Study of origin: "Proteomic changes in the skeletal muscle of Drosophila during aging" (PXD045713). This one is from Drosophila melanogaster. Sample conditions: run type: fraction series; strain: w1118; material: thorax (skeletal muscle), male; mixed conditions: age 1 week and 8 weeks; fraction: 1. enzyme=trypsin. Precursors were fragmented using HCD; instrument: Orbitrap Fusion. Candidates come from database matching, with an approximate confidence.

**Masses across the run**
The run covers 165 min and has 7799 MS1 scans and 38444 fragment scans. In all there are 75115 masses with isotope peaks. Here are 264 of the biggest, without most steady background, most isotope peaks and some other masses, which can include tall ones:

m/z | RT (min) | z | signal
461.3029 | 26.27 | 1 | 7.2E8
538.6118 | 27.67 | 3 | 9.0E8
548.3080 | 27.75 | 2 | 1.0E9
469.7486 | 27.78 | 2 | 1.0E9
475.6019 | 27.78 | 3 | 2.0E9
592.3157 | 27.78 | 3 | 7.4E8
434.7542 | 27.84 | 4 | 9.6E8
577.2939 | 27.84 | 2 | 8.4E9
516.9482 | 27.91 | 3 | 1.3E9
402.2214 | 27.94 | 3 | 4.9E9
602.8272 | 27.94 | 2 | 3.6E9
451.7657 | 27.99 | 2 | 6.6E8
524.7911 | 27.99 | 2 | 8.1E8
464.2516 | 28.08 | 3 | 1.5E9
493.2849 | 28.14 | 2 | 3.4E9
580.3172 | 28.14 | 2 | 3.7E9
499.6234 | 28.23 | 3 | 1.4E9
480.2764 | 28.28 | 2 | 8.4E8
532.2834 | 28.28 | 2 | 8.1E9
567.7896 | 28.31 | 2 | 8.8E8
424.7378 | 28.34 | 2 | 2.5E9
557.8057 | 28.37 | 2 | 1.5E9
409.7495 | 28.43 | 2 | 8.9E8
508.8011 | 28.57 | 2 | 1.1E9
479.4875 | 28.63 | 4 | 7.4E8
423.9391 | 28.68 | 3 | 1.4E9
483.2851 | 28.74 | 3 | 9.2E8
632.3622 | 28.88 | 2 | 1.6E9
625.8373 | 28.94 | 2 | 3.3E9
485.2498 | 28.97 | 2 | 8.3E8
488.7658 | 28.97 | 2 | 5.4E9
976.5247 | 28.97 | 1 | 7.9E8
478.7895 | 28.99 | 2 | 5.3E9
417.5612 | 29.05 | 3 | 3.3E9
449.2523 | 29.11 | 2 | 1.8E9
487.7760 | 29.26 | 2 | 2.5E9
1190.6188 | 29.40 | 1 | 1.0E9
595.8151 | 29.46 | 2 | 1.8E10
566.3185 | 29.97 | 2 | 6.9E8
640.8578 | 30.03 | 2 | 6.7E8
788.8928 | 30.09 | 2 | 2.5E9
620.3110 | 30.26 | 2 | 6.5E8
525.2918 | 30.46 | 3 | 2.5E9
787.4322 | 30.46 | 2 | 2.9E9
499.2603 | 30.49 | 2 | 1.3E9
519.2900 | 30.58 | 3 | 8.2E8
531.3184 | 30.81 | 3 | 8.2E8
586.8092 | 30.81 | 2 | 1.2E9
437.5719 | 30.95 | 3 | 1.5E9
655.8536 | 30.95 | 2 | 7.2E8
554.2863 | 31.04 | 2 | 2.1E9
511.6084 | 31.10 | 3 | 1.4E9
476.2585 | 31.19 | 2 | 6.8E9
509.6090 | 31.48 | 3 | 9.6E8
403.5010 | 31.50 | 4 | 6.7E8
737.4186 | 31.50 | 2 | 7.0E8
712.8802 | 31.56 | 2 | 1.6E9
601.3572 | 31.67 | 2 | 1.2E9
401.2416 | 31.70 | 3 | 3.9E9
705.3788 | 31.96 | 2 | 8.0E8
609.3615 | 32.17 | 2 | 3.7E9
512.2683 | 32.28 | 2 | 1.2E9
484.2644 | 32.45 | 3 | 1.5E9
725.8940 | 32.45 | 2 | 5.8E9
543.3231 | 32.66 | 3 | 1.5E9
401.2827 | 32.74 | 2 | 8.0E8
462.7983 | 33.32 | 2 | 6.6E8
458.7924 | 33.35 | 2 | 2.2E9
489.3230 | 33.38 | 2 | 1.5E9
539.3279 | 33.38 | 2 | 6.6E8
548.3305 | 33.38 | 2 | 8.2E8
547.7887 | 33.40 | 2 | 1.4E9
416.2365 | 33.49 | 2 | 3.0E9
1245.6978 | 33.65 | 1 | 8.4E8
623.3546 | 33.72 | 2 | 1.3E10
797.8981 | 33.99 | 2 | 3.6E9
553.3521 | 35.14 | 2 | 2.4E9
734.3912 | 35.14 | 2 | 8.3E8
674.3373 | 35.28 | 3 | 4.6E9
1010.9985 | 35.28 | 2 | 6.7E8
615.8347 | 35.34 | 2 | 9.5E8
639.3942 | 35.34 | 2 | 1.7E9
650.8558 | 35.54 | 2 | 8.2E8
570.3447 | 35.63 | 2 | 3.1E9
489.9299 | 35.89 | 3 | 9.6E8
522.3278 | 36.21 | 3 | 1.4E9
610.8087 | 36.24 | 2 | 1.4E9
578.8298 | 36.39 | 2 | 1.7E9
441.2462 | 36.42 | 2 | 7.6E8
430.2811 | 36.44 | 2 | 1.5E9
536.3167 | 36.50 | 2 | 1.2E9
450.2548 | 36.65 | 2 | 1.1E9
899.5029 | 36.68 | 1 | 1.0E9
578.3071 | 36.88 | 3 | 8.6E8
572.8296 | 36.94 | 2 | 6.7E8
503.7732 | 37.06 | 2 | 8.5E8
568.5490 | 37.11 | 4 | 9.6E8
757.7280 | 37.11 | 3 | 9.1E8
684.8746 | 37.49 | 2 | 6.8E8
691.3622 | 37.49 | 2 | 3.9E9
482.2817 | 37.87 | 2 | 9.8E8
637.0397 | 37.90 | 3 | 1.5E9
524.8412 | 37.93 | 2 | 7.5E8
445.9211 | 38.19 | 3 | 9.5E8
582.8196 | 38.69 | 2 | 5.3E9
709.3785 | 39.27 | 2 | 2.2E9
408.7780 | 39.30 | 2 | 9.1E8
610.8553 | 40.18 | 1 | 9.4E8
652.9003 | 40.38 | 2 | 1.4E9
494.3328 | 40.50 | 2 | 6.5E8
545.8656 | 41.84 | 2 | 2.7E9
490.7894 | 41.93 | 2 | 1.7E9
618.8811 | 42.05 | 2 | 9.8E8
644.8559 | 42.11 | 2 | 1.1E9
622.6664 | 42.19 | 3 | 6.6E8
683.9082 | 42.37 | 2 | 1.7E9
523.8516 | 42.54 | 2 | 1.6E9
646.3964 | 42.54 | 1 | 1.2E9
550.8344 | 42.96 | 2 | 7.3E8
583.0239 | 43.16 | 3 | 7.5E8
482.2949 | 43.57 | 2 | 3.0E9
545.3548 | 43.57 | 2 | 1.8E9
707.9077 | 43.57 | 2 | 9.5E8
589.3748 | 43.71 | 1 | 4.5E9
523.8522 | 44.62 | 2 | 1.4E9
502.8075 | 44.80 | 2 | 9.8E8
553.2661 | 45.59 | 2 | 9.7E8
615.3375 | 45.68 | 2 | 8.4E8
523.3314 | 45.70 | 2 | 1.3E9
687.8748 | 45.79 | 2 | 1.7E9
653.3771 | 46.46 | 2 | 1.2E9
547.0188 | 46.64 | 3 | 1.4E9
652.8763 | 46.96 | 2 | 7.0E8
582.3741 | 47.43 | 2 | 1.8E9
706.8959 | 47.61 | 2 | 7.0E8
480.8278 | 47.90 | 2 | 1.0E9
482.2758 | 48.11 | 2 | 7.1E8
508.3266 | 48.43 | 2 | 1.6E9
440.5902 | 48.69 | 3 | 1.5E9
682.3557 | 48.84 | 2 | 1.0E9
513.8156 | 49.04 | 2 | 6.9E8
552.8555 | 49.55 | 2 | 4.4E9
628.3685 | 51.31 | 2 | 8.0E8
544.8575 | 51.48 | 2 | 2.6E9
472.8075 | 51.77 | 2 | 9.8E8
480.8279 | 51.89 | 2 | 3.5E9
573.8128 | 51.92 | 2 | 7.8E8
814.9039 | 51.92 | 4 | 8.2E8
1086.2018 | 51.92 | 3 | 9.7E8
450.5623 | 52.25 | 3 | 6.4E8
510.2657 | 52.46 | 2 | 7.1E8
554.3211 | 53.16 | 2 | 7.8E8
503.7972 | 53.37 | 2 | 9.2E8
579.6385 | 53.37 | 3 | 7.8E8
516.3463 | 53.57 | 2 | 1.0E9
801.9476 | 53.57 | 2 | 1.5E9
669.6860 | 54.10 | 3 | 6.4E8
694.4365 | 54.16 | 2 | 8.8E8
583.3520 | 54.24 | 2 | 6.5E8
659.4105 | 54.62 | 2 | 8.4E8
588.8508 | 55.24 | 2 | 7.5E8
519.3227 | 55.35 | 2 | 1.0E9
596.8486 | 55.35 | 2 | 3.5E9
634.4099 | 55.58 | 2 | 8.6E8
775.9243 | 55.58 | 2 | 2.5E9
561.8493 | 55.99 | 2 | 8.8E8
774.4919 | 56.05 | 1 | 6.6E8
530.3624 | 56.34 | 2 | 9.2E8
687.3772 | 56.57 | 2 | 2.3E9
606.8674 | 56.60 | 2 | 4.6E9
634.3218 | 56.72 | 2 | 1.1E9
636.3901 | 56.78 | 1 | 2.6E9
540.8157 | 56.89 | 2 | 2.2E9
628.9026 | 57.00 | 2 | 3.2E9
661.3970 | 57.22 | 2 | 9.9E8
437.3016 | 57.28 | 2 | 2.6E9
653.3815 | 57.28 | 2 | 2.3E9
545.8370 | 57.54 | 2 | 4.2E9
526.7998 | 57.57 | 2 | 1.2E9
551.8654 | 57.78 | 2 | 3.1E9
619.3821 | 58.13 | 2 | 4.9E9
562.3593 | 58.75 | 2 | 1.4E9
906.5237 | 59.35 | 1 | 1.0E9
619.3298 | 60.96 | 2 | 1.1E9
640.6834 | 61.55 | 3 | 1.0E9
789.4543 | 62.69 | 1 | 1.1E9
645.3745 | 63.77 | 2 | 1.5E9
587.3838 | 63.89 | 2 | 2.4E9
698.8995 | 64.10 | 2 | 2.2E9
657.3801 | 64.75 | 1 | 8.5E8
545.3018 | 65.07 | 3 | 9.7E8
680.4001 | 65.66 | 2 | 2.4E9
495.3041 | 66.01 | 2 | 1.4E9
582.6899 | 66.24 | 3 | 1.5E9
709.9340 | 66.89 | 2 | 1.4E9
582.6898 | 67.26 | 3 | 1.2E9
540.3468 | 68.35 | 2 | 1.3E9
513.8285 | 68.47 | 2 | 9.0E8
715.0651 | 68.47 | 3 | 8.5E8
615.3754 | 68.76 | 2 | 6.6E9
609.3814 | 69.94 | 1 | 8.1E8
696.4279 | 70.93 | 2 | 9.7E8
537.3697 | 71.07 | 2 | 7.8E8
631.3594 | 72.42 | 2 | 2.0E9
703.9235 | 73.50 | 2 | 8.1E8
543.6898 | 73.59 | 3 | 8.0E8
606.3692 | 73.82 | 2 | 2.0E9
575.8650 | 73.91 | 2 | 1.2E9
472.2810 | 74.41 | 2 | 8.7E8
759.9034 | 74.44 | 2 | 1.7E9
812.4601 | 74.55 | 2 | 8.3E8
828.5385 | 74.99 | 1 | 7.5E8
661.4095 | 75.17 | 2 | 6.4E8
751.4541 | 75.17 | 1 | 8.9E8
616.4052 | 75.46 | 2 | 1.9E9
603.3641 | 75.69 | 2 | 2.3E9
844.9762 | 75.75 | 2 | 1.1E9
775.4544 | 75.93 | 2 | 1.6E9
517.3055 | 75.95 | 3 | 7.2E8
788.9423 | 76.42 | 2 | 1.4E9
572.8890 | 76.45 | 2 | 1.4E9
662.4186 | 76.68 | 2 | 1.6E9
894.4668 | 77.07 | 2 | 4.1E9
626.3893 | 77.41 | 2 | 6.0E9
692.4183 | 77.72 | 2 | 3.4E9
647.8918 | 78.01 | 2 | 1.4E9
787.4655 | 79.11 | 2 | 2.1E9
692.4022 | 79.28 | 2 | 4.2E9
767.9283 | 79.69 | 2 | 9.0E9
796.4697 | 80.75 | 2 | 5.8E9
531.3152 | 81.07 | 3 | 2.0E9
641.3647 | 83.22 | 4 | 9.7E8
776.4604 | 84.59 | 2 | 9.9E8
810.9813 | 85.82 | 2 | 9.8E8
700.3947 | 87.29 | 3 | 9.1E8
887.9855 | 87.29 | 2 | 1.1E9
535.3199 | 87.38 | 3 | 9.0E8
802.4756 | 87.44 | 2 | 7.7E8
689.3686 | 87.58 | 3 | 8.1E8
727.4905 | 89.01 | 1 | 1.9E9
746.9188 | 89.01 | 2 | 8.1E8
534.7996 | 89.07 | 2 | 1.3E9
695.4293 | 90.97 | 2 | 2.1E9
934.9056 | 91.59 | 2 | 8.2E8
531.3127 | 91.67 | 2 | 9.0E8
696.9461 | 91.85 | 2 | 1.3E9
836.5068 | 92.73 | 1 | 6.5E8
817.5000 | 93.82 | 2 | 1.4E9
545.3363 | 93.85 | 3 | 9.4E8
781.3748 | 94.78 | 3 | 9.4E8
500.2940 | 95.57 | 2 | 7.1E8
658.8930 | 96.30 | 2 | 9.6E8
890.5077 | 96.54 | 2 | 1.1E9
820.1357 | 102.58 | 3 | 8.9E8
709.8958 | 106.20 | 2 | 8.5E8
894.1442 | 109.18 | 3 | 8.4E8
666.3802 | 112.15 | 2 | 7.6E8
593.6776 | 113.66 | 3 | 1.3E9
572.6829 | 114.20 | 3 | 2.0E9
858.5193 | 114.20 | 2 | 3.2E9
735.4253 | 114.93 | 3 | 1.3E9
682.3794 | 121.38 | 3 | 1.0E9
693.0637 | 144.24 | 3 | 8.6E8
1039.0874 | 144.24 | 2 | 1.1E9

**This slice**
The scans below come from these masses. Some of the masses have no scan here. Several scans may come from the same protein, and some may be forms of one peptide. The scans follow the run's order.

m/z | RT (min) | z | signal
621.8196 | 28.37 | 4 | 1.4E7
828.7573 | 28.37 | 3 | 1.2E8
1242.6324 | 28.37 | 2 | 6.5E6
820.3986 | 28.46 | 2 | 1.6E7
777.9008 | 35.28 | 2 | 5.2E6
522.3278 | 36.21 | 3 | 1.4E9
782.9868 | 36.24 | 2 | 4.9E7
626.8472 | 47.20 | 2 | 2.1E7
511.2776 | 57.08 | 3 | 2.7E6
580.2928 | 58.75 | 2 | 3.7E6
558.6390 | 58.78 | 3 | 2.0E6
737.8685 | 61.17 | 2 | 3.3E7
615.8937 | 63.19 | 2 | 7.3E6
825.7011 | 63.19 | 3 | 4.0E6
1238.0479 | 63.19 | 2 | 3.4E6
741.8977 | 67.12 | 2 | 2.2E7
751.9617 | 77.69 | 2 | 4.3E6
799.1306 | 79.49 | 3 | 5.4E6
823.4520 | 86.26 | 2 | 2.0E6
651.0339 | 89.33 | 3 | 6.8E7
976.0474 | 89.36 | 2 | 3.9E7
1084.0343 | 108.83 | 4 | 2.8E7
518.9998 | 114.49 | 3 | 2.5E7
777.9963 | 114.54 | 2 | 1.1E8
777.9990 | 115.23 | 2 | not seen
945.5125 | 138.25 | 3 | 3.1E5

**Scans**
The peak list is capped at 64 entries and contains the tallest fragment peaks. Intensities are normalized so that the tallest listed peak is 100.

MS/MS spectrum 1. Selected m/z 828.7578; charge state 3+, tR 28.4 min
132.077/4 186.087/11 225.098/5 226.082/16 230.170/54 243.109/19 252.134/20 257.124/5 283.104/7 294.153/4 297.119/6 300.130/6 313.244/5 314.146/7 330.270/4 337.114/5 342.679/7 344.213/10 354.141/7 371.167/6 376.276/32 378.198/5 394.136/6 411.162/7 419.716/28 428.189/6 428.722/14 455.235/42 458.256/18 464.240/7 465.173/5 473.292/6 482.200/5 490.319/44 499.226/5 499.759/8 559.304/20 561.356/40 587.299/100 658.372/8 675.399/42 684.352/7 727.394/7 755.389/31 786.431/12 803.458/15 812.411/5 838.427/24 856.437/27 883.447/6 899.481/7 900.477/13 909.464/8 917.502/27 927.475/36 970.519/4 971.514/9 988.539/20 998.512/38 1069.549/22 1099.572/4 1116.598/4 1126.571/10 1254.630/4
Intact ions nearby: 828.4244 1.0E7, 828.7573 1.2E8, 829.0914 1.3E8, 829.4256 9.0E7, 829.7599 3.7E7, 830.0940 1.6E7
Labelled peaks: 376.28 y1 | 490.32 y2 | 561.36 y3 | 675.40 y4 | 803.46 y5 | 917.50 y6 | 988.54 y7 | 1116.60 y8 | 344.21 b1 | 458.26 b2 | 587.30 b3 | 684.35 b4 | 755.39 b5 | 856.44 b6 | 927.48 b7 | 998.51 b8 | 1069.55 b9 | 1126.57 b10 | 1254.63 b11 | 473.29 y2-NH3 | 658.37 y4-NH3 | 786.43 y5-NH3 | 900.48 y6-NH3 | 971.51 y7-NH3 | 1099.57 y8-NH3 | 838.43 b6-H2O | 909.46 b7-H2O | 559.30 a3 | 727.39 a5 | 899.48 a7 | 970.52 a8 | 186.09 int GQ | 243.11 int QN | 257.12 int AGQ | 300.13 int GQN | 314.15 int NQA | 371.17 int QNQ | 428.19 int GQNQ | 230.17 whole tag
Call: [TMT6plex]-NNEPATAAAGQNQANQNANK[TMT6plex], 99%
From: Protein no-on-transient A (nonA, Q04047)

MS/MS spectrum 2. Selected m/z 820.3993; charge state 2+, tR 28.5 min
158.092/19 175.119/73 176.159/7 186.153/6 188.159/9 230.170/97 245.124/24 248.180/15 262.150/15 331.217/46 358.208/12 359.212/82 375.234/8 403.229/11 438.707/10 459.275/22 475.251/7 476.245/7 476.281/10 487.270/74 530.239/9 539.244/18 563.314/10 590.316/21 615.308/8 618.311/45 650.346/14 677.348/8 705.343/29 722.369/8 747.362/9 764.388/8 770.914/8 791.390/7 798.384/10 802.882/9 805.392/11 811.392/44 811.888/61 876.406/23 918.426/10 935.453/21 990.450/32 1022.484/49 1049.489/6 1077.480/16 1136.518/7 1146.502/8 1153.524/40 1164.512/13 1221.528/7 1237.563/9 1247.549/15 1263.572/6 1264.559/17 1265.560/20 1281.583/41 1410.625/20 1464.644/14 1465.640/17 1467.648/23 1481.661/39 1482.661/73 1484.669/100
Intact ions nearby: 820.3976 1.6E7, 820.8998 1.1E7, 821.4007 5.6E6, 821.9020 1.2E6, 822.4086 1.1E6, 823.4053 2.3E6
Labelled peaks: 175.12 y1 | 262.15 y2 | 375.23 y3 | 476.28 y4 | 563.31 y5 | 650.35 y6 | 764.39 y7 | 935.45 y9 | 1022.48 y10 | 1153.52 y11 | 1281.58 y12 | 359.21 b1 | 487.27 b2 | 618.31 b3 | 705.34 b4 | 876.41 b6 | 990.45 b7 | 1077.48 b8 | 1164.51 b9 | 1265.56 b10 | 158.09 y1-NH3 | 245.12 y2-NH3 | 358.21 y3-NH3 | 747.36 y7-NH3 | 918.43 y9-NH3 | 1263.57 y12-H2O | 1264.56 y12-NH3 | 1146.50 b9-H2O | 1247.55 b10-H2O | 331.22 a1 | 459.28 a2 | 590.32 a3 | 677.35 a4 | 1049.49 a8 | 1136.52 a9 | 1237.56 a10 | 811.39 parent-H2O++ | 811.89 parent-NH3++ | 230.17 whole tag
Call: [TMT6plex]-EQMSNGNSSTLSR, 99%
From: Bloated, isoform D (blo, B7YZT7)

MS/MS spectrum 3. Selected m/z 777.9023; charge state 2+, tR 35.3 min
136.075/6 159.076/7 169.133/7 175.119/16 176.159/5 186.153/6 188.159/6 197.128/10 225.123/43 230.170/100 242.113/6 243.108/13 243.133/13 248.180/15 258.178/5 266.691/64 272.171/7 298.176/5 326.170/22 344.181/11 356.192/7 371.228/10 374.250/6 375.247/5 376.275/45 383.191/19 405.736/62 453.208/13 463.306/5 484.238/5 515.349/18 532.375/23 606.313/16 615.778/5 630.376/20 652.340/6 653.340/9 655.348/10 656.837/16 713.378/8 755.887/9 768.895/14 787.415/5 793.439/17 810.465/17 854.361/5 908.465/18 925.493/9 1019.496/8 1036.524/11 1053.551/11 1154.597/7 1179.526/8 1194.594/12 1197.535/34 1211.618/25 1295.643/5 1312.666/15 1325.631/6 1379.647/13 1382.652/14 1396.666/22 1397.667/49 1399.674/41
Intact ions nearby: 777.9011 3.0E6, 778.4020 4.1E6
Labelled peaks: 376.28 y1 | 532.38 y2 | 810.47 y4 | 925.49 y5 | 1053.55 y6 | 1154.60 y7 | 1211.62 y8 | 606.31 y8++ | 1312.67 y9 | 656.84 y9++ | 713.38 y10++ | 243.13 b2 | 344.18 b3 | 1179.53 b10 | 515.35 y2-NH3 | 630.38 y3-NH3 | 793.44 y4-NH3 | 908.47 y5-NH3 | 1036.52 y6-NH3 | 1194.59 y8-NH3 | 1295.64 y9-NH3 | 225.12 b2-H2O | 326.17 b3-H2O | 383.19 b4-H2O | 484.24 b5-H2O | 768.90 parent-H2O++ | 159.08 int TG | 136.08 imm(Y) | 230.17 whole tag
Call: [Acetyl]-SLTGTQDYDRK[TMT6plex], 99%
From: RE01432p (BcDNA:RE01432, Q9W4B6)

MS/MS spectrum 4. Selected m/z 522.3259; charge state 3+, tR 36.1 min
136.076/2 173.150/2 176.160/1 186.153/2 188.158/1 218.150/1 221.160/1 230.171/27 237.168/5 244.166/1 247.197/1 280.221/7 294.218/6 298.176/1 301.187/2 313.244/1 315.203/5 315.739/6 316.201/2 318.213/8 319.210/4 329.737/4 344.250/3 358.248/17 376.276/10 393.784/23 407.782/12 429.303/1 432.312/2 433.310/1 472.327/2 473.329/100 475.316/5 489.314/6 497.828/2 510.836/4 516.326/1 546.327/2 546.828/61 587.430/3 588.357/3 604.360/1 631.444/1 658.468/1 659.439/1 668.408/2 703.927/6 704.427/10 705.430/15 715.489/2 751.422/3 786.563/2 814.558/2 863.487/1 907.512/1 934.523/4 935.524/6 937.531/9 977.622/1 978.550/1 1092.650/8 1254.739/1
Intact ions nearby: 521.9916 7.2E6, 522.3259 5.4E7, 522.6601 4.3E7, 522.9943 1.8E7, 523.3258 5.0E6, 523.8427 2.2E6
Labelled peaks: 376.28 y1 | 473.33 y2 | 237.17 y2++ | 588.36 y3 | 751.42 y4 | 907.51 y6 | 978.55 y7 | 587.43 b1 | 294.22 b1++ | 658.47 b2 | 329.74 b2++ | 715.49 b3 | 358.25 b3++ | 814.56 b4 | 407.78 b4++ | 977.62 b5 | 489.31 b5++ | 1092.65 b6 | 546.83 b6++ | 786.56 a4 | 516.33 parent-H2O+++ | 136.08 imm(Y) | 230.17 whole tag
Call: [TMT6plex]-K[TMT6plex]AGVYDPK[TMT6plex], 99%
From: Malate dehydrogenase, mitochondrial (Mdh2, Q9VEB1)

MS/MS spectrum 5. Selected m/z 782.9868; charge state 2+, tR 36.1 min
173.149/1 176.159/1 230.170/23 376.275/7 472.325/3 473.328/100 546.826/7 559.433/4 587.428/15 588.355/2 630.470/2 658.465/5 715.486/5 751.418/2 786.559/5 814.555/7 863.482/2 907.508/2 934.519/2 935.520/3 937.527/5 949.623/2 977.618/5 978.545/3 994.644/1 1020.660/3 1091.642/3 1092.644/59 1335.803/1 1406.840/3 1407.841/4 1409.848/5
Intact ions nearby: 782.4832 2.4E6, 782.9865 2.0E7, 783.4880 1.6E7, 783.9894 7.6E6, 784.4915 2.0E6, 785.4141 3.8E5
The same neutral mass as scan 4, in a different charge state and at about the same time. Shared peaks include that scan's b6, b6++, y1, y2, y3, y4, y6 and y7.
Labelled peaks: 376.28 y1 | 473.33 y2 | 588.36 y3 | 751.42 y4 | 907.51 y6 | 978.55 y7 | 587.43 b1 | 658.47 b2 | 715.49 b3 | 814.56 b4 | 977.62 b5 | 1092.64 b6 | 546.83 b6++ | 559.43 a1 | 630.47 a2 | 786.56 a4 | 949.62 a5 | 230.17 whole tag
Call: [TMT6plex]-K[TMT6plex]AGVYDPK[TMT6plex], 99%
From: Malate dehydrogenase, mitochondrial (Mdh2, Q9VEB1)

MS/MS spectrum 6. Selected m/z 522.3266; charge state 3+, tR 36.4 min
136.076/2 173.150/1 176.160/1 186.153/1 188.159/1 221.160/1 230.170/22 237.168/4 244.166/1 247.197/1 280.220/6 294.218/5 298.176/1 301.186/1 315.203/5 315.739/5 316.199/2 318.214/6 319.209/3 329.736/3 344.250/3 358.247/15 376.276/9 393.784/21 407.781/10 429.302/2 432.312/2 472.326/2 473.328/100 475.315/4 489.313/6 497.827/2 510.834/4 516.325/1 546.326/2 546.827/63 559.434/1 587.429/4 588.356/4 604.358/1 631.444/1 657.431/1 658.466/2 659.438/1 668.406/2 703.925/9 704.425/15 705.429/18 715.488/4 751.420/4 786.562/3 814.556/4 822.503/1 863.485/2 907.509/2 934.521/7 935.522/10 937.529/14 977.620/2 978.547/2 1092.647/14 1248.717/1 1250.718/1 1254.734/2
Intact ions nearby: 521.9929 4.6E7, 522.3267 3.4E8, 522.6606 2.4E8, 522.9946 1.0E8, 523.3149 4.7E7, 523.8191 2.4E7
The same neutral mass as scan 5, in a different charge state and at about the same time. Shared peaks include scan 5's b6, b6++, y1, y2, y3, y4, y6 and y7.
Labelled peaks: 376.28 y1 | 473.33 y2 | 237.17 y2++ | 588.36 y3 | 751.42 y4 | 907.51 y6 | 978.55 y7 | 587.43 b1 | 294.22 b1++ | 658.47 b2 | 329.74 b2++ | 715.49 b3 | 358.25 b3++ | 814.56 b4 | 407.78 b4++ | 977.62 b5 | 489.31 b5++ | 1092.65 b6 | 546.83 b6++ | 559.43 a1 | 786.56 a4 | 516.33 parent-H2O+++ | 136.08 imm(Y) | 230.17 whole tag
Call: [TMT6plex]-K[TMT6plex]AGVYDPK[TMT6plex], 99%
From: Malate dehydrogenase, mitochondrial (Mdh2, Q9VEB1)

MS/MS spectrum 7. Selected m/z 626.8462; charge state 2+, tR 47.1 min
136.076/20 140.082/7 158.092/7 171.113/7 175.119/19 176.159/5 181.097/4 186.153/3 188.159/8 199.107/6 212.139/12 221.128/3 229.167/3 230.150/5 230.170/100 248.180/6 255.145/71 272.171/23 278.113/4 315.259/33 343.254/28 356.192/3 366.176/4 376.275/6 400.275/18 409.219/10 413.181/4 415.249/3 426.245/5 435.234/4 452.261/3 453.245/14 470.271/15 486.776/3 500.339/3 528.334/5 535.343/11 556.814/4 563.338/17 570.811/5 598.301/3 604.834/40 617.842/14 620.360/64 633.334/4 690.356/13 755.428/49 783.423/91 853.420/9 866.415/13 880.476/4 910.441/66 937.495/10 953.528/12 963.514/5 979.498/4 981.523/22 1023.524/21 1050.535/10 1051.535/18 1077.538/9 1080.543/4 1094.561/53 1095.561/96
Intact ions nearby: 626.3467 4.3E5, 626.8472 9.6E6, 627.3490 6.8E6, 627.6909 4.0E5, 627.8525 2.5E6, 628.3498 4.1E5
Labelled peaks: 175.12 y1 | 272.17 y2 | 470.27 y4 | 633.33 y5 | 690.36 y6 | 853.42 y7 | 910.44 y8 | 343.25 b1 | 400.28 b2 | 563.34 b3 | 620.36 b4 | 783.42 b5 | 880.48 b6 | 981.52 b7 | 158.09 y1-NH3 | 255.15 y2-NH3 | 356.19 y3-NH3 | 452.26 y4-H2O | 453.25 y4-NH3 | 963.51 b7-H2O | 315.26 a1 | 535.34 a3 | 755.43 a5 | 953.53 a7 | 617.84 parent-H2O++ | 171.11 int PT-CO | 181.10 int PT-H2O | 199.11 int PT | 278.11 int GYG | 136.08 imm(Y) | 230.17 whole tag
Call: [TMT6plex]-IGYGYPTPR, 99%
From: Angiotensin-converting enzyme (Ance-3, Q8SXX2)

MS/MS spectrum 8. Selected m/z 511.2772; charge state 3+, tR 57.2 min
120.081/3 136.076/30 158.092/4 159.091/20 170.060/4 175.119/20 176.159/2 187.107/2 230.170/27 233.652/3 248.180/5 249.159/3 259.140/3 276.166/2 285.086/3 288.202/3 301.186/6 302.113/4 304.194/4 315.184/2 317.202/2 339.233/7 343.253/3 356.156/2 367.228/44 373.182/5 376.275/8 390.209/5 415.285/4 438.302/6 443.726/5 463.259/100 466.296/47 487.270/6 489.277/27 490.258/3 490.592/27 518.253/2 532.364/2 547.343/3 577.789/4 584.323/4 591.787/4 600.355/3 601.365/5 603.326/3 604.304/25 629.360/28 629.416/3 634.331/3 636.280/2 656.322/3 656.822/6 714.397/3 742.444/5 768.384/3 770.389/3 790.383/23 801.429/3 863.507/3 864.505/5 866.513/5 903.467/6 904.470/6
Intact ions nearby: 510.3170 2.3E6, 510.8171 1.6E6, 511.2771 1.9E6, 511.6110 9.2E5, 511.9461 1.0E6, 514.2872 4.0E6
Labelled peaks: 175.12 y1 | 276.17 y2 | 390.21 y3 | 489.28 y4 | 604.30 y5 | 790.38 y6 | 903.47 y7 | 367.23 b1 | 466.30 b2 | 233.65 b2++ | 629.36 b3 | 315.18 b3++ | 742.44 b4 | 158.09 y1-NH3 | 259.14 y2-NH3 | 373.18 y3-NH3 | 443.73 y7-NH3++ | 339.23 a1 | 438.30 a2 | 601.37 a3 | 302.11 int WD | 136.08 imm(Y) | 159.09 imm(W) | 230.17 whole tag | 904.47 y7 iso1
Call: [TMT6plex]-HVYIWDVNTR, 99%
From: U5 small nuclear ribonucleoprotein 40 kDa protein (Dmel\CG3436, Q9VPL0)

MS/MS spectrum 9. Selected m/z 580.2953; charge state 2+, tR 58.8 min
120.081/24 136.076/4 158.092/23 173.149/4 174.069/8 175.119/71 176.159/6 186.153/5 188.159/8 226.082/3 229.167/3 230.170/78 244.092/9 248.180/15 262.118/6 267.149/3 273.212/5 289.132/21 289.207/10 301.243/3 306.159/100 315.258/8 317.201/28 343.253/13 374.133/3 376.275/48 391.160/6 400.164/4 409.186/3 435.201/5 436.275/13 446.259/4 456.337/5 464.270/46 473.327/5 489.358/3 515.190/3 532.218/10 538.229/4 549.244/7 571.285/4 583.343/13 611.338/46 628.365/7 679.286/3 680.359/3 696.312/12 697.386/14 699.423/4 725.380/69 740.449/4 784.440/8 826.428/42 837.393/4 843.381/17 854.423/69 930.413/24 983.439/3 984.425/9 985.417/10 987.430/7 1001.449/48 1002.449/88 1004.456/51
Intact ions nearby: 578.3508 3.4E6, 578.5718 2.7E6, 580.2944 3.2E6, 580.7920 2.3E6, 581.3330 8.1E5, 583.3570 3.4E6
Labelled peaks: 175.12 y1 | 306.16 y2 | 435.20 y3 | 549.24 y4 | 696.31 y5 | 843.38 y6 | 317.20 b1 | 464.27 b2 | 611.34 b3 | 725.38 b4 | 854.42 b5 | 158.09 y1-NH3 | 289.13 y2-NH3 | 532.22 y4-NH3 | 679.29 y5-NH3 | 446.26 b2-H2O | 837.39 b5-NH3 | 289.21 a1 | 436.28 a2 | 583.34 a3 | 697.39 a4 | 826.43 a5 | 571.29 parent-H2O++ | 226.08 int NE-H2O | 244.09 int NE | 262.12 int FN | 391.16 int FNE | 409.19 int FFN | 538.23 int FFNE | 120.08 imm(F) | 230.17 whole tag
Call: [TMT6plex]-SFFNEMR, 90%
From: FI16629p1 (CG15654, Q9W2L9)

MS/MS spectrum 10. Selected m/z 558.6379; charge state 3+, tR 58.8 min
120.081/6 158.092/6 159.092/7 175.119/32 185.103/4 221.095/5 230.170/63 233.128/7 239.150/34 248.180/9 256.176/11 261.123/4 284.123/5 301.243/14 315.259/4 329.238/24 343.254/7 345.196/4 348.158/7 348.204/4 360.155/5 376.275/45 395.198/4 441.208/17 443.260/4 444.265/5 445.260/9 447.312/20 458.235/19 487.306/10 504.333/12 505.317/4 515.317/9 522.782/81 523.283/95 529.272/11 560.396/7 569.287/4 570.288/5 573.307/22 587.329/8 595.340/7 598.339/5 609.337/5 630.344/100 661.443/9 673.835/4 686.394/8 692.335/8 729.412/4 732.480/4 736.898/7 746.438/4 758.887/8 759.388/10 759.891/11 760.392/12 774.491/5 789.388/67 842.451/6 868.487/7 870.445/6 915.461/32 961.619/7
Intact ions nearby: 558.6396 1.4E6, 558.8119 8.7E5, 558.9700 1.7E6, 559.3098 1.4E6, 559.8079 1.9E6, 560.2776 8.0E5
Labelled peaks: 175.12 y1 | 458.24 y4 | 529.27 y5 | 692.34 y6 | 789.39 y7 | 395.20 y7++ | 522.78 y9++ | 329.24 b1 | 515.32 b2 | 630.34 b3 | 729.41 b4 | 443.26 b5++ | 158.09 y1-NH3 | 441.21 y4-NH3 | 868.49 b5-NH3 | 301.24 a1 | 233.13 int PY-CO | 256.18 int VR | 261.12 int PY | 284.12 int PGE | 159.09 imm(W) | 230.17 whole tag | 523.28 y9++ iso1
Call: [TMT6plex]-VWDVRPYAPGER, 99%
From: U5 small nuclear ribonucleoprotein 40 kDa protein (Dmel\CG3436, Q9VPL0)

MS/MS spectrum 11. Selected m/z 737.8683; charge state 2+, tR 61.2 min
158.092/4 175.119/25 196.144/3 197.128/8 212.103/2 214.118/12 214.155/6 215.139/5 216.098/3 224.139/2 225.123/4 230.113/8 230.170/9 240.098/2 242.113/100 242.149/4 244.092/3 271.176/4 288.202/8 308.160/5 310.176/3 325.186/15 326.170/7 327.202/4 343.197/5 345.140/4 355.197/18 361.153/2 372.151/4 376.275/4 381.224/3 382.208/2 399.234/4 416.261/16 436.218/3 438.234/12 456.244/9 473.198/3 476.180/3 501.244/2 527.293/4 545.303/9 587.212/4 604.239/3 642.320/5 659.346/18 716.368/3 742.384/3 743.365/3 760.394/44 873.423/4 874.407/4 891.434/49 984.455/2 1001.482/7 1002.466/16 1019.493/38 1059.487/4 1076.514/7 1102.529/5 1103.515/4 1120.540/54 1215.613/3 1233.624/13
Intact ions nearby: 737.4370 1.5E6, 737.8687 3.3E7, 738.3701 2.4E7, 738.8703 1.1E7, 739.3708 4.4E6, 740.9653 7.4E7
Labelled peaks: 175.12 y1 | 288.20 y2 | 416.26 y3 | 545.30 y4 | 659.35 y5 | 760.39 y6 | 891.43 y7 | 1019.49 y8 | 1120.54 y9 | 1233.62 y10 | 242.11 b2 | 355.20 b3 | 456.24 b4 | 158.09 y1-NH3 | 271.18 y2-NH3 | 399.23 y3-NH3 | 527.29 y4-H2O | 642.32 y5-NH3 | 742.38 y6-H2O | 743.37 y6-NH3 | 873.42 y7-H2O | 874.41 y7-NH3 | 1001.48 y8-H2O | 1002.47 y8-NH3 | 501.24 y8-H2O++ | 1102.53 y9-H2O | 1103.52 y9-NH3 | 1215.61 y10-H2O | 438.23 b4-H2O | 214.12 a2 | 327.20 a3 | 197.13 int LT-H2O | 212.10 int TQ-H2O | 214.16 int QL-CO | 215.14 int LT | 216.10 int TN | 230.11 int TQ | 242.15 int QL | 244.09 int NE | 325.19 int QLT-H2O | 343.20 int QLT | 345.14 int TNE | 361.15 int TQM | 372.15 int NEQ | 473.20 int TNEQ | 476.18 int MTNE
Call: [Acetyl]-AQLTQMTNEQLR, 99%
From: Activity-regulated cytoskeleton associated protein 1 (Arc1, Q7K1U0)

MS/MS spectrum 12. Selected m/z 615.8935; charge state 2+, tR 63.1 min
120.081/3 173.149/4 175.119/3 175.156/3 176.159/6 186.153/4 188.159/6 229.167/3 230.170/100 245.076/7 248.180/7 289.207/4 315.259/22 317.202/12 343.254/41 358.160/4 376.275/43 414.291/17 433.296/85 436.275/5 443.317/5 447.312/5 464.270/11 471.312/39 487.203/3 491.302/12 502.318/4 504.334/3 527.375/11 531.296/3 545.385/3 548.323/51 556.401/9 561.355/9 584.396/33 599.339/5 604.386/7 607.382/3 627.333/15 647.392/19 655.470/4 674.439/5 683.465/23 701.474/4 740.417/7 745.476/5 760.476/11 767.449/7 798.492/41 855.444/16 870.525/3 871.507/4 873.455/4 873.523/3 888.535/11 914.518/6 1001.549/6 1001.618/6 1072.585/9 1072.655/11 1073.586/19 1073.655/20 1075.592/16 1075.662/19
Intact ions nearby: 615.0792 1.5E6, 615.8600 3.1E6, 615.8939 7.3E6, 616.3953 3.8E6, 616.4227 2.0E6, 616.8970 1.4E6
Labelled peaks: 376.28 y1 | 433.30 y2 | 548.32 y3 | 647.39 y4 | 760.48 y5 | 888.54 y6 | 343.25 b1 | 471.31 b2 | 584.40 b3 | 683.47 b4 | 798.49 b5 | 531.30 y3-NH3 | 870.53 y6-H2O | 871.51 y6-NH3 | 315.26 a1 | 443.32 a2 | 556.40 a3 | 655.47 a4 | 607.38 parent-NH3++ | 230.17 whole tag
Call: [TMT6plex]-LQLVDGK[TMT6plex], 99%
From: Protein arginine methyltransferase NDUFAF7 homolog, mitochondrial (CG17726, Q9VGR2)

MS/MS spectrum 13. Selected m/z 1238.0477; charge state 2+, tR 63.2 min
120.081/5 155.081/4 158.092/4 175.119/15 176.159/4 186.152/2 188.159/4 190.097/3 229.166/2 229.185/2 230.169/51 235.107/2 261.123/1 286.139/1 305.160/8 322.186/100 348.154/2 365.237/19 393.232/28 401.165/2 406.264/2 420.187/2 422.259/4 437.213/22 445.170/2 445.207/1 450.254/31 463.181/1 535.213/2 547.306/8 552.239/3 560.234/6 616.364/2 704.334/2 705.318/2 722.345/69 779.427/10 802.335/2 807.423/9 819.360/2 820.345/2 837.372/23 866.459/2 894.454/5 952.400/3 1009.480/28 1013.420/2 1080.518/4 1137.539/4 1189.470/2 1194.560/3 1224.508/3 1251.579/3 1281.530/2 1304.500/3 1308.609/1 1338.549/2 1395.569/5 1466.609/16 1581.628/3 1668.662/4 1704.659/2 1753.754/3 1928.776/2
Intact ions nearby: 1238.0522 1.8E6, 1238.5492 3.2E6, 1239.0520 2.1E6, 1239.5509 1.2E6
Labelled peaks: 175.12 y1 | 322.19 y2 | 437.21 y3 | 552.24 y4 | 722.35 y6 | 837.37 y7 | 952.40 y8 | 1224.51 y11 | 1281.53 y12 | 1338.55 y13 | 1395.57 y14 | 1466.61 y15 | 1581.63 y16 | 1668.66 y17 | 1928.78 y19 | 1013.42 y20++ | 393.23 b1 | 450.25 b2 | 547.31 b3 | 807.42 b5 | 894.45 b6 | 1009.48 b7 | 1080.52 b8 | 1137.54 b9 | 1194.56 b10 | 1251.58 b11 | 1308.61 b12 | 1753.75 b16 | 158.09 y1-NH3 | 305.16 y2-NH3 | 420.19 y3-NH3 | 535.21 y4-NH3 | 704.33 y6-H2O | 705.32 y6-NH3 | 819.36 y7-H2O | 820.35 y7-NH3 | 365.24 a1 | 422.26 a2 | 779.43 a5 | 866.46 a6 | 155.08 int GP | 261.12 int PY | 286.14 int DGL | 348.15 int PYS | 401.17 int DDGL | 445.21 int PPYS | 463.18 int PYSD | 560.23 int PPYSD | 120.08 imm(F) | 230.17 whole tag
Call: [TMT6plex]-YGPPYSDAGGGGNTDDGLDDFR, 99%
From: Angiotensin-converting enzyme (Ance-3, Q8SXX2)

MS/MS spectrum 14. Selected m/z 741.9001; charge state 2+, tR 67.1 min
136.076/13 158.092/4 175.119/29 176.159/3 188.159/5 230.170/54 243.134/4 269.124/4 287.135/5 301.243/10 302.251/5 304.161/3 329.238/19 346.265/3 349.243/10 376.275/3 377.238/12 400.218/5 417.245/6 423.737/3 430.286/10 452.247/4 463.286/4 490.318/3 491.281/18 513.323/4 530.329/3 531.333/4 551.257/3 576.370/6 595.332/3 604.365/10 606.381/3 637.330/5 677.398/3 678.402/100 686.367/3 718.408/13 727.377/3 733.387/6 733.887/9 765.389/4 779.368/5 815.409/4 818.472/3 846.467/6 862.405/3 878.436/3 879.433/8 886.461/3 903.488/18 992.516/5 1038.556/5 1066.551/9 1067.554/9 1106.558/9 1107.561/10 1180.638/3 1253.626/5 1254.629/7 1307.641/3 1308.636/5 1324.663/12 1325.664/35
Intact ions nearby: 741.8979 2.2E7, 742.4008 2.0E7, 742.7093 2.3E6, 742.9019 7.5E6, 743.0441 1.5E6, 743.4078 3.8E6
Labelled peaks: 175.12 y1 | 304.16 y2 | 417.25 y3 | 637.33 y5 | 765.39 y6 | 879.43 y7 | 992.52 y8 | 1106.56 y9 | 377.24 b1 | 491.28 b2 | 604.37 b3 | 718.41 b4 | 846.47 b5 | 903.49 b6 | 1066.55 b7 | 158.09 y1-NH3 | 287.14 y2-NH3 | 400.22 y3-NH3 | 862.41 y7-NH3 | 886.46 b6-NH3 | 349.24 a1 | 463.29 a2 | 576.37 a3 | 818.47 a5 | 1038.56 a7 | 733.39 parent-NH3++ | 136.08 imm(Y) | 230.17 whole tag | 733.89 parent-NH3++ iso1 | 1067.55 b7 iso1 | 1107.56 y9 iso1
Call: [TMT6plex]-FNLNQGYLER, 99%
From: Angiotensin-converting enzyme (Ance-3, Q8SXX2)

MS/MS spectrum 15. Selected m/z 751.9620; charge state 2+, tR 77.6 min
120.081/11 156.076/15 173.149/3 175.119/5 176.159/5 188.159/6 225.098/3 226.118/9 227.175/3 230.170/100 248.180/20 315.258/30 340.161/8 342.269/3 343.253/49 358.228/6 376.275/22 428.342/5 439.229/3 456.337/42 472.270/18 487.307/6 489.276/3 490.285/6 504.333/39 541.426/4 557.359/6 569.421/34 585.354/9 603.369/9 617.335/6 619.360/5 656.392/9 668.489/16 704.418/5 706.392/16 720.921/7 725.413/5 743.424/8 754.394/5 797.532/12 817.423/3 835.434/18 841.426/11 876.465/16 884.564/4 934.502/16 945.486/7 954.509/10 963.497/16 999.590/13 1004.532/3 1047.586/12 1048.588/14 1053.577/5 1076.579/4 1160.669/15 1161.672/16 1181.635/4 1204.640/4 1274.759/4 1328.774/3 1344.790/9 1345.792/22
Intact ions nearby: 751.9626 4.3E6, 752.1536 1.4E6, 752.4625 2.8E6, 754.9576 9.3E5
Labelled peaks: 376.28 y1 | 504.33 y2 | 619.36 y3 | 706.39 y4 | 835.43 y5 | 934.50 y6 | 1047.59 y7 | 1160.67 y8 | 343.25 b1 | 456.34 b2 | 569.42 b3 | 668.49 b4 | 797.53 b5 | 884.56 b6 | 999.59 b7 | 487.31 y2-NH3 | 817.42 y5-H2O | 315.26 a1 | 428.34 a2 | 541.43 a3 | 227.18 int LL | 230.17 whole tag | 1048.59 y7 iso1 | 1161.67 y8 iso1
Call: [TMT6plex]-ILLVESDQK[TMT6plex], 99%
From: Angiotensin-converting enzyme (Ance-3, Q8SXX2)

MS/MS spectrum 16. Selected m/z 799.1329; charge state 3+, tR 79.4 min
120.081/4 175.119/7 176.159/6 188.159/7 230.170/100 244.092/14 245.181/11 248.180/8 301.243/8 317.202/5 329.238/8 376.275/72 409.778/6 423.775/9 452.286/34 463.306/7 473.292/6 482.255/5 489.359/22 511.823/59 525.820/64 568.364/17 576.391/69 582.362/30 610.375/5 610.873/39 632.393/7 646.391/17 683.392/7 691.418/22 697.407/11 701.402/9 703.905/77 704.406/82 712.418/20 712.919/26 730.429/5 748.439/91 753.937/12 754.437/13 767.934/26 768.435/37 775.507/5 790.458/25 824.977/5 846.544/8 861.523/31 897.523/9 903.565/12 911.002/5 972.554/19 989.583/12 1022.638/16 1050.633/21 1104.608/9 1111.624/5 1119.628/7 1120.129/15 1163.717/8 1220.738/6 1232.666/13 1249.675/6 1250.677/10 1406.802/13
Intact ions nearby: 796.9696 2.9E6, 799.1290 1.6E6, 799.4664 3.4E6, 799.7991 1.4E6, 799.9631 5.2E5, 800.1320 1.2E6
Labelled peaks: 376.28 y1 | 489.36 y2 | 245.18 y2++ | 576.39 y3 | 691.42 y4 | 748.44 y5 | 861.52 y6 | 989.58 y7 | 1104.61 y8 | 1232.67 y10 | 317.20 b1 | 775.51 b3 | 846.54 b4 | 423.78 b4++ | 903.57 b5 | 452.29 b5++ | 1050.63 b6 | 525.82 b6++ | 1163.72 b7 | 582.36 b7++ | 1220.74 b8 | 610.87 b8++ | 646.39 b9++ | 1406.80 b10 | 703.91 b10++ | 767.93 b11++ | 730.43 y5-H2O | 972.55 y7-NH3 | 1022.64 a6 | 244.09 int DQ | 120.08 imm(F) | 230.17 whole tag | 704.41 b10++ iso1 | 768.44 b11++ iso1
Call: [TMT6plex]-SK[TMT6plex]TAGFIGADQLGDSLK[TMT6plex], 99%
From: Malate dehydrogenase, mitochondrial (Mdh2, Q9VEB1)

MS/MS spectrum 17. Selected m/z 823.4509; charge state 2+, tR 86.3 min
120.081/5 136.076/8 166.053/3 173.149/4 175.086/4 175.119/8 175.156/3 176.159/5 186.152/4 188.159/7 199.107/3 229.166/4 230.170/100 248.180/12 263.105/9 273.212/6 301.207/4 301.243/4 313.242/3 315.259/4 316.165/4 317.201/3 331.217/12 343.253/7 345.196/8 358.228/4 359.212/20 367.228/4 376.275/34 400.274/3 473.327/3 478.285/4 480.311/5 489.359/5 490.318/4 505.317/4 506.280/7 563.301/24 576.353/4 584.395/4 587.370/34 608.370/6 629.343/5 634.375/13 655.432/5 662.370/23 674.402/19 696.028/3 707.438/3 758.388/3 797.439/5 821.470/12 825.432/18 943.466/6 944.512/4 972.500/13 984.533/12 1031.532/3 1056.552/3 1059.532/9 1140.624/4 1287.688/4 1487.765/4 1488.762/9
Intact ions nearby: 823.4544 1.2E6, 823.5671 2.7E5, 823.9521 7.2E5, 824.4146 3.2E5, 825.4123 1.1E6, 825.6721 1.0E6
Labelled peaks: 376.28 y1 | 490.32 y2 | 587.37 y3 | 674.40 y4 | 821.47 y5 | 984.53 y6 | 1140.62 y8 | 1287.69 y9 | 359.21 b1 | 506.28 b2 | 563.30 b3 | 662.37 b4 | 825.43 b5 | 972.50 b6 | 1059.53 b7 | 331.22 a1 | 478.29 a2 | 634.38 a4 | 797.44 a5 | 944.51 a6 | 1031.53 a7 | 120.08 imm(F) | 136.08 imm(Y) | 230.17 whole tag
Call: [TMT6plex]-EFGVYFSPNK[TMT6plex], 99%
From: Eater (eater, D9IQD9)

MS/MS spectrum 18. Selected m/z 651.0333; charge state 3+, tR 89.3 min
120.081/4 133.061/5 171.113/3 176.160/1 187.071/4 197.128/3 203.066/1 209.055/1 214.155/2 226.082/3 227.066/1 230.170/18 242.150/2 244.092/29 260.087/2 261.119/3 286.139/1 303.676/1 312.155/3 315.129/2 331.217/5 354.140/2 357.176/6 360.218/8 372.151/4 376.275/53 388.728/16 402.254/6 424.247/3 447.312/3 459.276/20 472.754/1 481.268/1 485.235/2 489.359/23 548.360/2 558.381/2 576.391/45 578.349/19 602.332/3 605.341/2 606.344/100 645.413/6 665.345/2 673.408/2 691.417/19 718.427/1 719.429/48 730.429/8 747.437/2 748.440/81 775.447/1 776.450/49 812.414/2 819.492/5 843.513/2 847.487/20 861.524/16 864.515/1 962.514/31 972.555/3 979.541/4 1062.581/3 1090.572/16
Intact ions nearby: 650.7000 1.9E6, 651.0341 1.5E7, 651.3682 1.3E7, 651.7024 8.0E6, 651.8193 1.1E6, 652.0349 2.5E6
Against scan 16, this peptide measures about 444.30 Da lighter. Shared peaks include that scan's y1, y2, y3, y4, y5 and y6. Moved by the same mass: scan 16's b3 to 331.22 (b1 here), b4 to 402.25 (b2 here), b5 to 459.28 (b3 here), b6 to 606.34 (b4 here), b7 to 719.43 (b5 here).
Labelled peaks: 376.28 y1 | 489.36 y2 | 576.39 y3 | 691.42 y4 | 748.44 y5 | 861.52 y6 | 331.22 b1 | 402.25 b2 | 459.28 b3 | 606.34 b4 | 719.43 b5 | 776.45 b6 | 847.49 b7 | 962.51 b8 | 1090.57 b9 | 558.38 y3-H2O | 673.41 y4-H2O | 730.43 y5-H2O | 843.51 y6-H2O | 972.56 y7-NH3 | 578.35 a4 | 819.49 a7 | 1062.58 a9 | 171.11 int IG | 187.07 int AD | 203.07 int DS | 214.16 int QL-CO | 242.15 int QL | 244.09 int DQ | 260.09 int GDS | 286.14 int LGD | 315.13 int ADQ | 357.18 int DQL | 372.15 int GADQ | 120.08 imm(F) | 230.17 whole tag
Call: [TMT6plex]-TAGFIGADQLGDSLK[TMT6plex], 99%
From: Malate dehydrogenase, mitochondrial (Mdh2, Q9VEB1)

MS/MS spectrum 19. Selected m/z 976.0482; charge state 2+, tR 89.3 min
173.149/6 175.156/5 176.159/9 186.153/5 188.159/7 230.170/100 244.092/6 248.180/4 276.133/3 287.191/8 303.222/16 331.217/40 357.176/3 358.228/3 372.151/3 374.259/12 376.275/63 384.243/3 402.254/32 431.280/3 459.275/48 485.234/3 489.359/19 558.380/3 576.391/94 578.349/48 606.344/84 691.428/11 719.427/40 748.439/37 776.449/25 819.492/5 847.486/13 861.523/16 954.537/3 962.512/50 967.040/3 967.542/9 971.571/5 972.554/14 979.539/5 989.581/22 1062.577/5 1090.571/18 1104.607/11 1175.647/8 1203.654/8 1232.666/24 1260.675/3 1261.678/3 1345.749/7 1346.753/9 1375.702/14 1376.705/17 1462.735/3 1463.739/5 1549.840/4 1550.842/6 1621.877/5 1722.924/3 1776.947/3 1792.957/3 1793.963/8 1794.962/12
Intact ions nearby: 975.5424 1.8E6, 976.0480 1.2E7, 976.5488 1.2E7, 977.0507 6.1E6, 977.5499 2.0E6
Same neutral mass as scan 18, in a different charge state and at about the same time. Recurring here: scan 18's b7, b8, b9, y1, y2, y3, y5 and y6.
Labelled peaks: 376.28 y1 | 489.36 y2 | 576.39 y3 | 748.44 y5 | 861.52 y6 | 989.58 y7 | 1104.61 y8 | 1175.65 y9 | 1232.67 y10 | 1345.75 y11 | 1549.84 y13 | 331.22 b1 | 402.25 b2 | 459.28 b3 | 606.34 b4 | 719.43 b5 | 776.45 b6 | 847.49 b7 | 962.51 b8 | 1090.57 b9 | 1203.65 b10 | 1260.68 b11 | 1375.70 b12 | 1462.74 b13 | 558.38 y3-H2O | 971.57 y7-H2O | 972.55 y7-NH3 | 384.24 b2-H2O | 303.22 a1 | 374.26 a2 | 431.28 a3 | 578.35 a4 | 691.43 a5 | 819.49 a7 | 1062.58 a9 | 967.04 parent-H2O++ | 967.54 parent-NH3++ | 244.09 int DQ | 276.13 int AGF | 357.18 int DQL | 372.15 int GADQ | 230.17 whole tag | 1261.68 b11 iso1 | 1346.75 y11 iso1 | 1376.71 b12 iso1 | 1463.74 b13 iso1 | 1550.84 y13 iso1
Call: [TMT6plex]-TAGFIGADQLGDSLK[TMT6plex], 99%
From: Malate dehydrogenase, mitochondrial (Mdh2, Q9VEB1)

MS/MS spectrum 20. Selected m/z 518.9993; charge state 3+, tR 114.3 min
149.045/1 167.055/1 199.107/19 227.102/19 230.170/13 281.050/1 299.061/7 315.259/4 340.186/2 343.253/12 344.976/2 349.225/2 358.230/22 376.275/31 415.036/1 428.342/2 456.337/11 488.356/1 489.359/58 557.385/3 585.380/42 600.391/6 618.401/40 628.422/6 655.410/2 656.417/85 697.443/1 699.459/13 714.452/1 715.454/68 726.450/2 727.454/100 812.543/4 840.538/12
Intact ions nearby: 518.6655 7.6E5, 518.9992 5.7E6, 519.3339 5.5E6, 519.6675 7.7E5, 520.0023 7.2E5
Labelled peaks: 376.28 y1 | 489.36 y2 | 618.40 y3 | 715.45 y4 | 358.23 y4++ | 343.25 b1 | 456.34 b2 | 585.38 b3 | 656.42 b4 | 727.45 b5 | 840.54 b6 | 600.39 y3-H2O | 697.44 y4-H2O | 349.23 y4-H2O++ | 315.26 a1 | 428.34 a2 | 557.39 a3 | 628.42 a4 | 699.46 a5 | 812.54 a6 | 199.11 int PE-CO | 227.10 int PE | 340.19 int IPE | 230.17 whole tag
Call: [TMT6plex]-LLEAAIPELK[TMT6plex], 99%
From: Malate dehydrogenase, mitochondrial (Mdh2, Q9VEB1)

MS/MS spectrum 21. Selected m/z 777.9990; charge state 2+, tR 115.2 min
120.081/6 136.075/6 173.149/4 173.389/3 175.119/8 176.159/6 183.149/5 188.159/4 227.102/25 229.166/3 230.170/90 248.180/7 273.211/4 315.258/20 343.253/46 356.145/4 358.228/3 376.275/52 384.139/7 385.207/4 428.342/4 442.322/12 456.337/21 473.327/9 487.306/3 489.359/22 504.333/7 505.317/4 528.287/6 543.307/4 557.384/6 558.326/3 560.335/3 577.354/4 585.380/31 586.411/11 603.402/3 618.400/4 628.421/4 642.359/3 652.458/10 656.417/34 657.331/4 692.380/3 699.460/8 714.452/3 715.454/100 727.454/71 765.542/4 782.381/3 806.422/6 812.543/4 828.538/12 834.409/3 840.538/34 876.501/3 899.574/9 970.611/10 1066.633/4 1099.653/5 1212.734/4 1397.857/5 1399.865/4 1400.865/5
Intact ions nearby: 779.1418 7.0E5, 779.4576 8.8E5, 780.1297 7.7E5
Same neutral mass as scan 20, in a different charge state. Shared peaks include that scan's b3, b4, b5, b6, y1, y2, y3 and y4.
Labelled peaks: 376.28 y1 | 489.36 y2 | 618.40 y3 | 715.45 y4 | 828.54 y5 | 899.57 y6 | 970.61 y7 | 1099.65 y8 | 1212.73 y9 | 343.25 b1 | 456.34 b2 | 585.38 b3 | 656.42 b4 | 727.45 b5 | 840.54 b6 | 1066.63 b8 | 315.26 a1 | 428.34 a2 | 557.38 a3 | 628.42 a4 | 699.46 a5 | 812.54 a6 | 227.10 int PE | 385.21 int LEAA | 230.17 whole tag
Call: [TMT6plex]-LLEAAIPELK[TMT6plex], 99%
From: Malate dehydrogenase, mitochondrial (Mdh2, Q9VEB1)

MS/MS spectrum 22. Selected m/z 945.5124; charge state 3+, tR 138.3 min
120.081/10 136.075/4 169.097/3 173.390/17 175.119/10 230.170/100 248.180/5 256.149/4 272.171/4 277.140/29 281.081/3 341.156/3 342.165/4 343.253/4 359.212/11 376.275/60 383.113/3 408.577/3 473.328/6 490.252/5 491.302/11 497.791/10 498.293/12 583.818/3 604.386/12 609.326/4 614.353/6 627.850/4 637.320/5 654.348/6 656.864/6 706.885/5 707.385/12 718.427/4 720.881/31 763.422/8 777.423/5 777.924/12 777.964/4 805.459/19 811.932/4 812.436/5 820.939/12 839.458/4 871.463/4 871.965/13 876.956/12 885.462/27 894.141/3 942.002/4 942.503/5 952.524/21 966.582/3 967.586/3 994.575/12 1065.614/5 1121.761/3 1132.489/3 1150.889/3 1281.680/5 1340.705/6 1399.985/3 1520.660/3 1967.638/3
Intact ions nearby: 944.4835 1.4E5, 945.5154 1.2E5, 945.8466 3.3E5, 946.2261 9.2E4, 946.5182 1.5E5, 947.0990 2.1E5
Labelled peaks: 376.28 y1 | 491.30 y2 | 604.39 y3 | 718.43 y4 | 805.46 y5 | 952.52 y6 | 1065.61 y7 | 1281.68 y9 | 359.21 b1 | 490.25 b2 | 637.32 b3 | 994.58 b4 | 497.79 b4++ | 627.85 b6++ | 720.88 b8++ | 777.42 b9++ | 820.94 b10++ | 885.46 b11++ | 942.00 b12++ | 811.93 b10-H2O++ | 609.33 a3 | 966.58 a4 | 120.08 imm(F) | 136.08 imm(Y) | 230.17 whole tag | 498.29 b4++ iso1 | 812.44 b10-H2O++ iso1 | 942.50 b12++ iso1 | 967.59 a4 iso1
Call: [TMT6plex]-EMFK[TMT6plex]PYGEISEIFSNLDK[TMT6plex], 99%
From: Protein no-on-transient A (nonA, Q04047)

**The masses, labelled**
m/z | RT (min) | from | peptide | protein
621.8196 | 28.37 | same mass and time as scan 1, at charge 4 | [TMT6plex]-NNEPATAAAGQNQANQNANK[TMT6plex] | nonA
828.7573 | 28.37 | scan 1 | [TMT6plex]-NNEPATAAAGQNQANQNANK[TMT6plex] | nonA
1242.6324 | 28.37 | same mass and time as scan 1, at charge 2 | [TMT6plex]-NNEPATAAAGQNQANQNANK[TMT6plex] | nonA
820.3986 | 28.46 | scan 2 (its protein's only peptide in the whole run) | [TMT6plex]-EQMSNGNSSTLSR | blo (rests on one peptide)
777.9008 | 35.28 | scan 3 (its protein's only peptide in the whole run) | [Acetyl]-SLTGTQDYDRK[TMT6plex] | RE01432p (Q9W4B6) (rests on one peptide)
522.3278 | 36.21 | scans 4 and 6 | [TMT6plex]-K[TMT6plex]AGVYDPK[TMT6plex] | Mdh2
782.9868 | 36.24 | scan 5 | [TMT6plex]-K[TMT6plex]AGVYDPK[TMT6plex] | Mdh2
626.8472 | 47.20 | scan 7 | [TMT6plex]-IGYGYPTPR | Ance-3
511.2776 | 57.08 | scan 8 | [TMT6plex]-HVYIWDVNTR | U5 small nuclear ribonucleoprotein 40 kDa protein (Q9VPL0)
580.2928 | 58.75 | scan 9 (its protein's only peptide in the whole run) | [TMT6plex]-SFFNEMR | FI16629p1 (Q9W2L9) (rests on one peptide)
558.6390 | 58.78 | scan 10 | [TMT6plex]-VWDVRPYAPGER | U5 small nuclear ribonucleoprotein 40 kDa protein (Q9VPL0)
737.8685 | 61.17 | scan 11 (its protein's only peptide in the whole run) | [Acetyl]-AQLTQMTNEQLR | Arc1 (rests on one peptide)
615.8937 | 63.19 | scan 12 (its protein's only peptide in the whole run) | [TMT6plex]-LQLVDGK[TMT6plex] | CG17726 (rests on one peptide)
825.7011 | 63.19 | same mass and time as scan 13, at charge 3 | [TMT6plex]-YGPPYSDAGGGGNTDDGLDDFR | Ance-3
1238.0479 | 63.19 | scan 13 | [TMT6plex]-YGPPYSDAGGGGNTDDGLDDFR | Ance-3
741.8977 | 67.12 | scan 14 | [TMT6plex]-FNLNQGYLER | Ance-3
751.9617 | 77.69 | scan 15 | [TMT6plex]-ILLVESDQK[TMT6plex] | Ance-3
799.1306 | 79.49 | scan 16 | [TMT6plex]-SK[TMT6plex]TAGFIGADQLGDSLK[TMT6plex] | Mdh2
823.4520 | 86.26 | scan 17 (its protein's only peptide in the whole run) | [TMT6plex]-EFGVYFSPNK[TMT6plex] | eater (rests on one peptide)
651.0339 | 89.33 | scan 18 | [TMT6plex]-TAGFIGADQLGDSLK[TMT6plex] | Mdh2
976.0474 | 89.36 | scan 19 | [TMT6plex]-TAGFIGADQLGDSLK[TMT6plex] | Mdh2
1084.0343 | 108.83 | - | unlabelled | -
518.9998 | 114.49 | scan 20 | [TMT6plex]-LLEAAIPELK[TMT6plex] | Mdh2
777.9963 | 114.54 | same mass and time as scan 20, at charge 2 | [TMT6plex]-LLEAAIPELK[TMT6plex] | Mdh2
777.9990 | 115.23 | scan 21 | [TMT6plex]-LLEAAIPELK[TMT6plex] | Mdh2
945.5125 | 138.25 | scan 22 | [TMT6plex]-EMFK[TMT6plex]PYGEISEIFSNLDK[TMT6plex] | nonA

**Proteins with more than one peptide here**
- Scans 1 and 22: 2 peptides of Protein no-on-transient A (nonA, Q04047). These scans cover residues 138-157 and 320-337 of its 700 residues.
- Scans 4, 5, 6, 16, 18, 19, 20 and 21: 4 peptides of Malate dehydrogenase, mitochondrial (Mdh2, Q9VEB1). These scans cover residues 75-91, 157-164 and 315-324 of its 336 residues.
- Scans 7, 13, 14 and 15: 4 peptides of Angiotensin-converting enzyme (Ance-3, Q8SXX2). These scans cover residues 60-81, 92-100, 188-197 and 215-223 of its 844 residues.
- Scans 8 and 10: 2 peptides of U5 small nuclear ribonucleoprotein 40 kDa protein (Dmel\CG3436, Q9VPL0). These scans cover residues 250-261 and 297-306 of its 347 residues.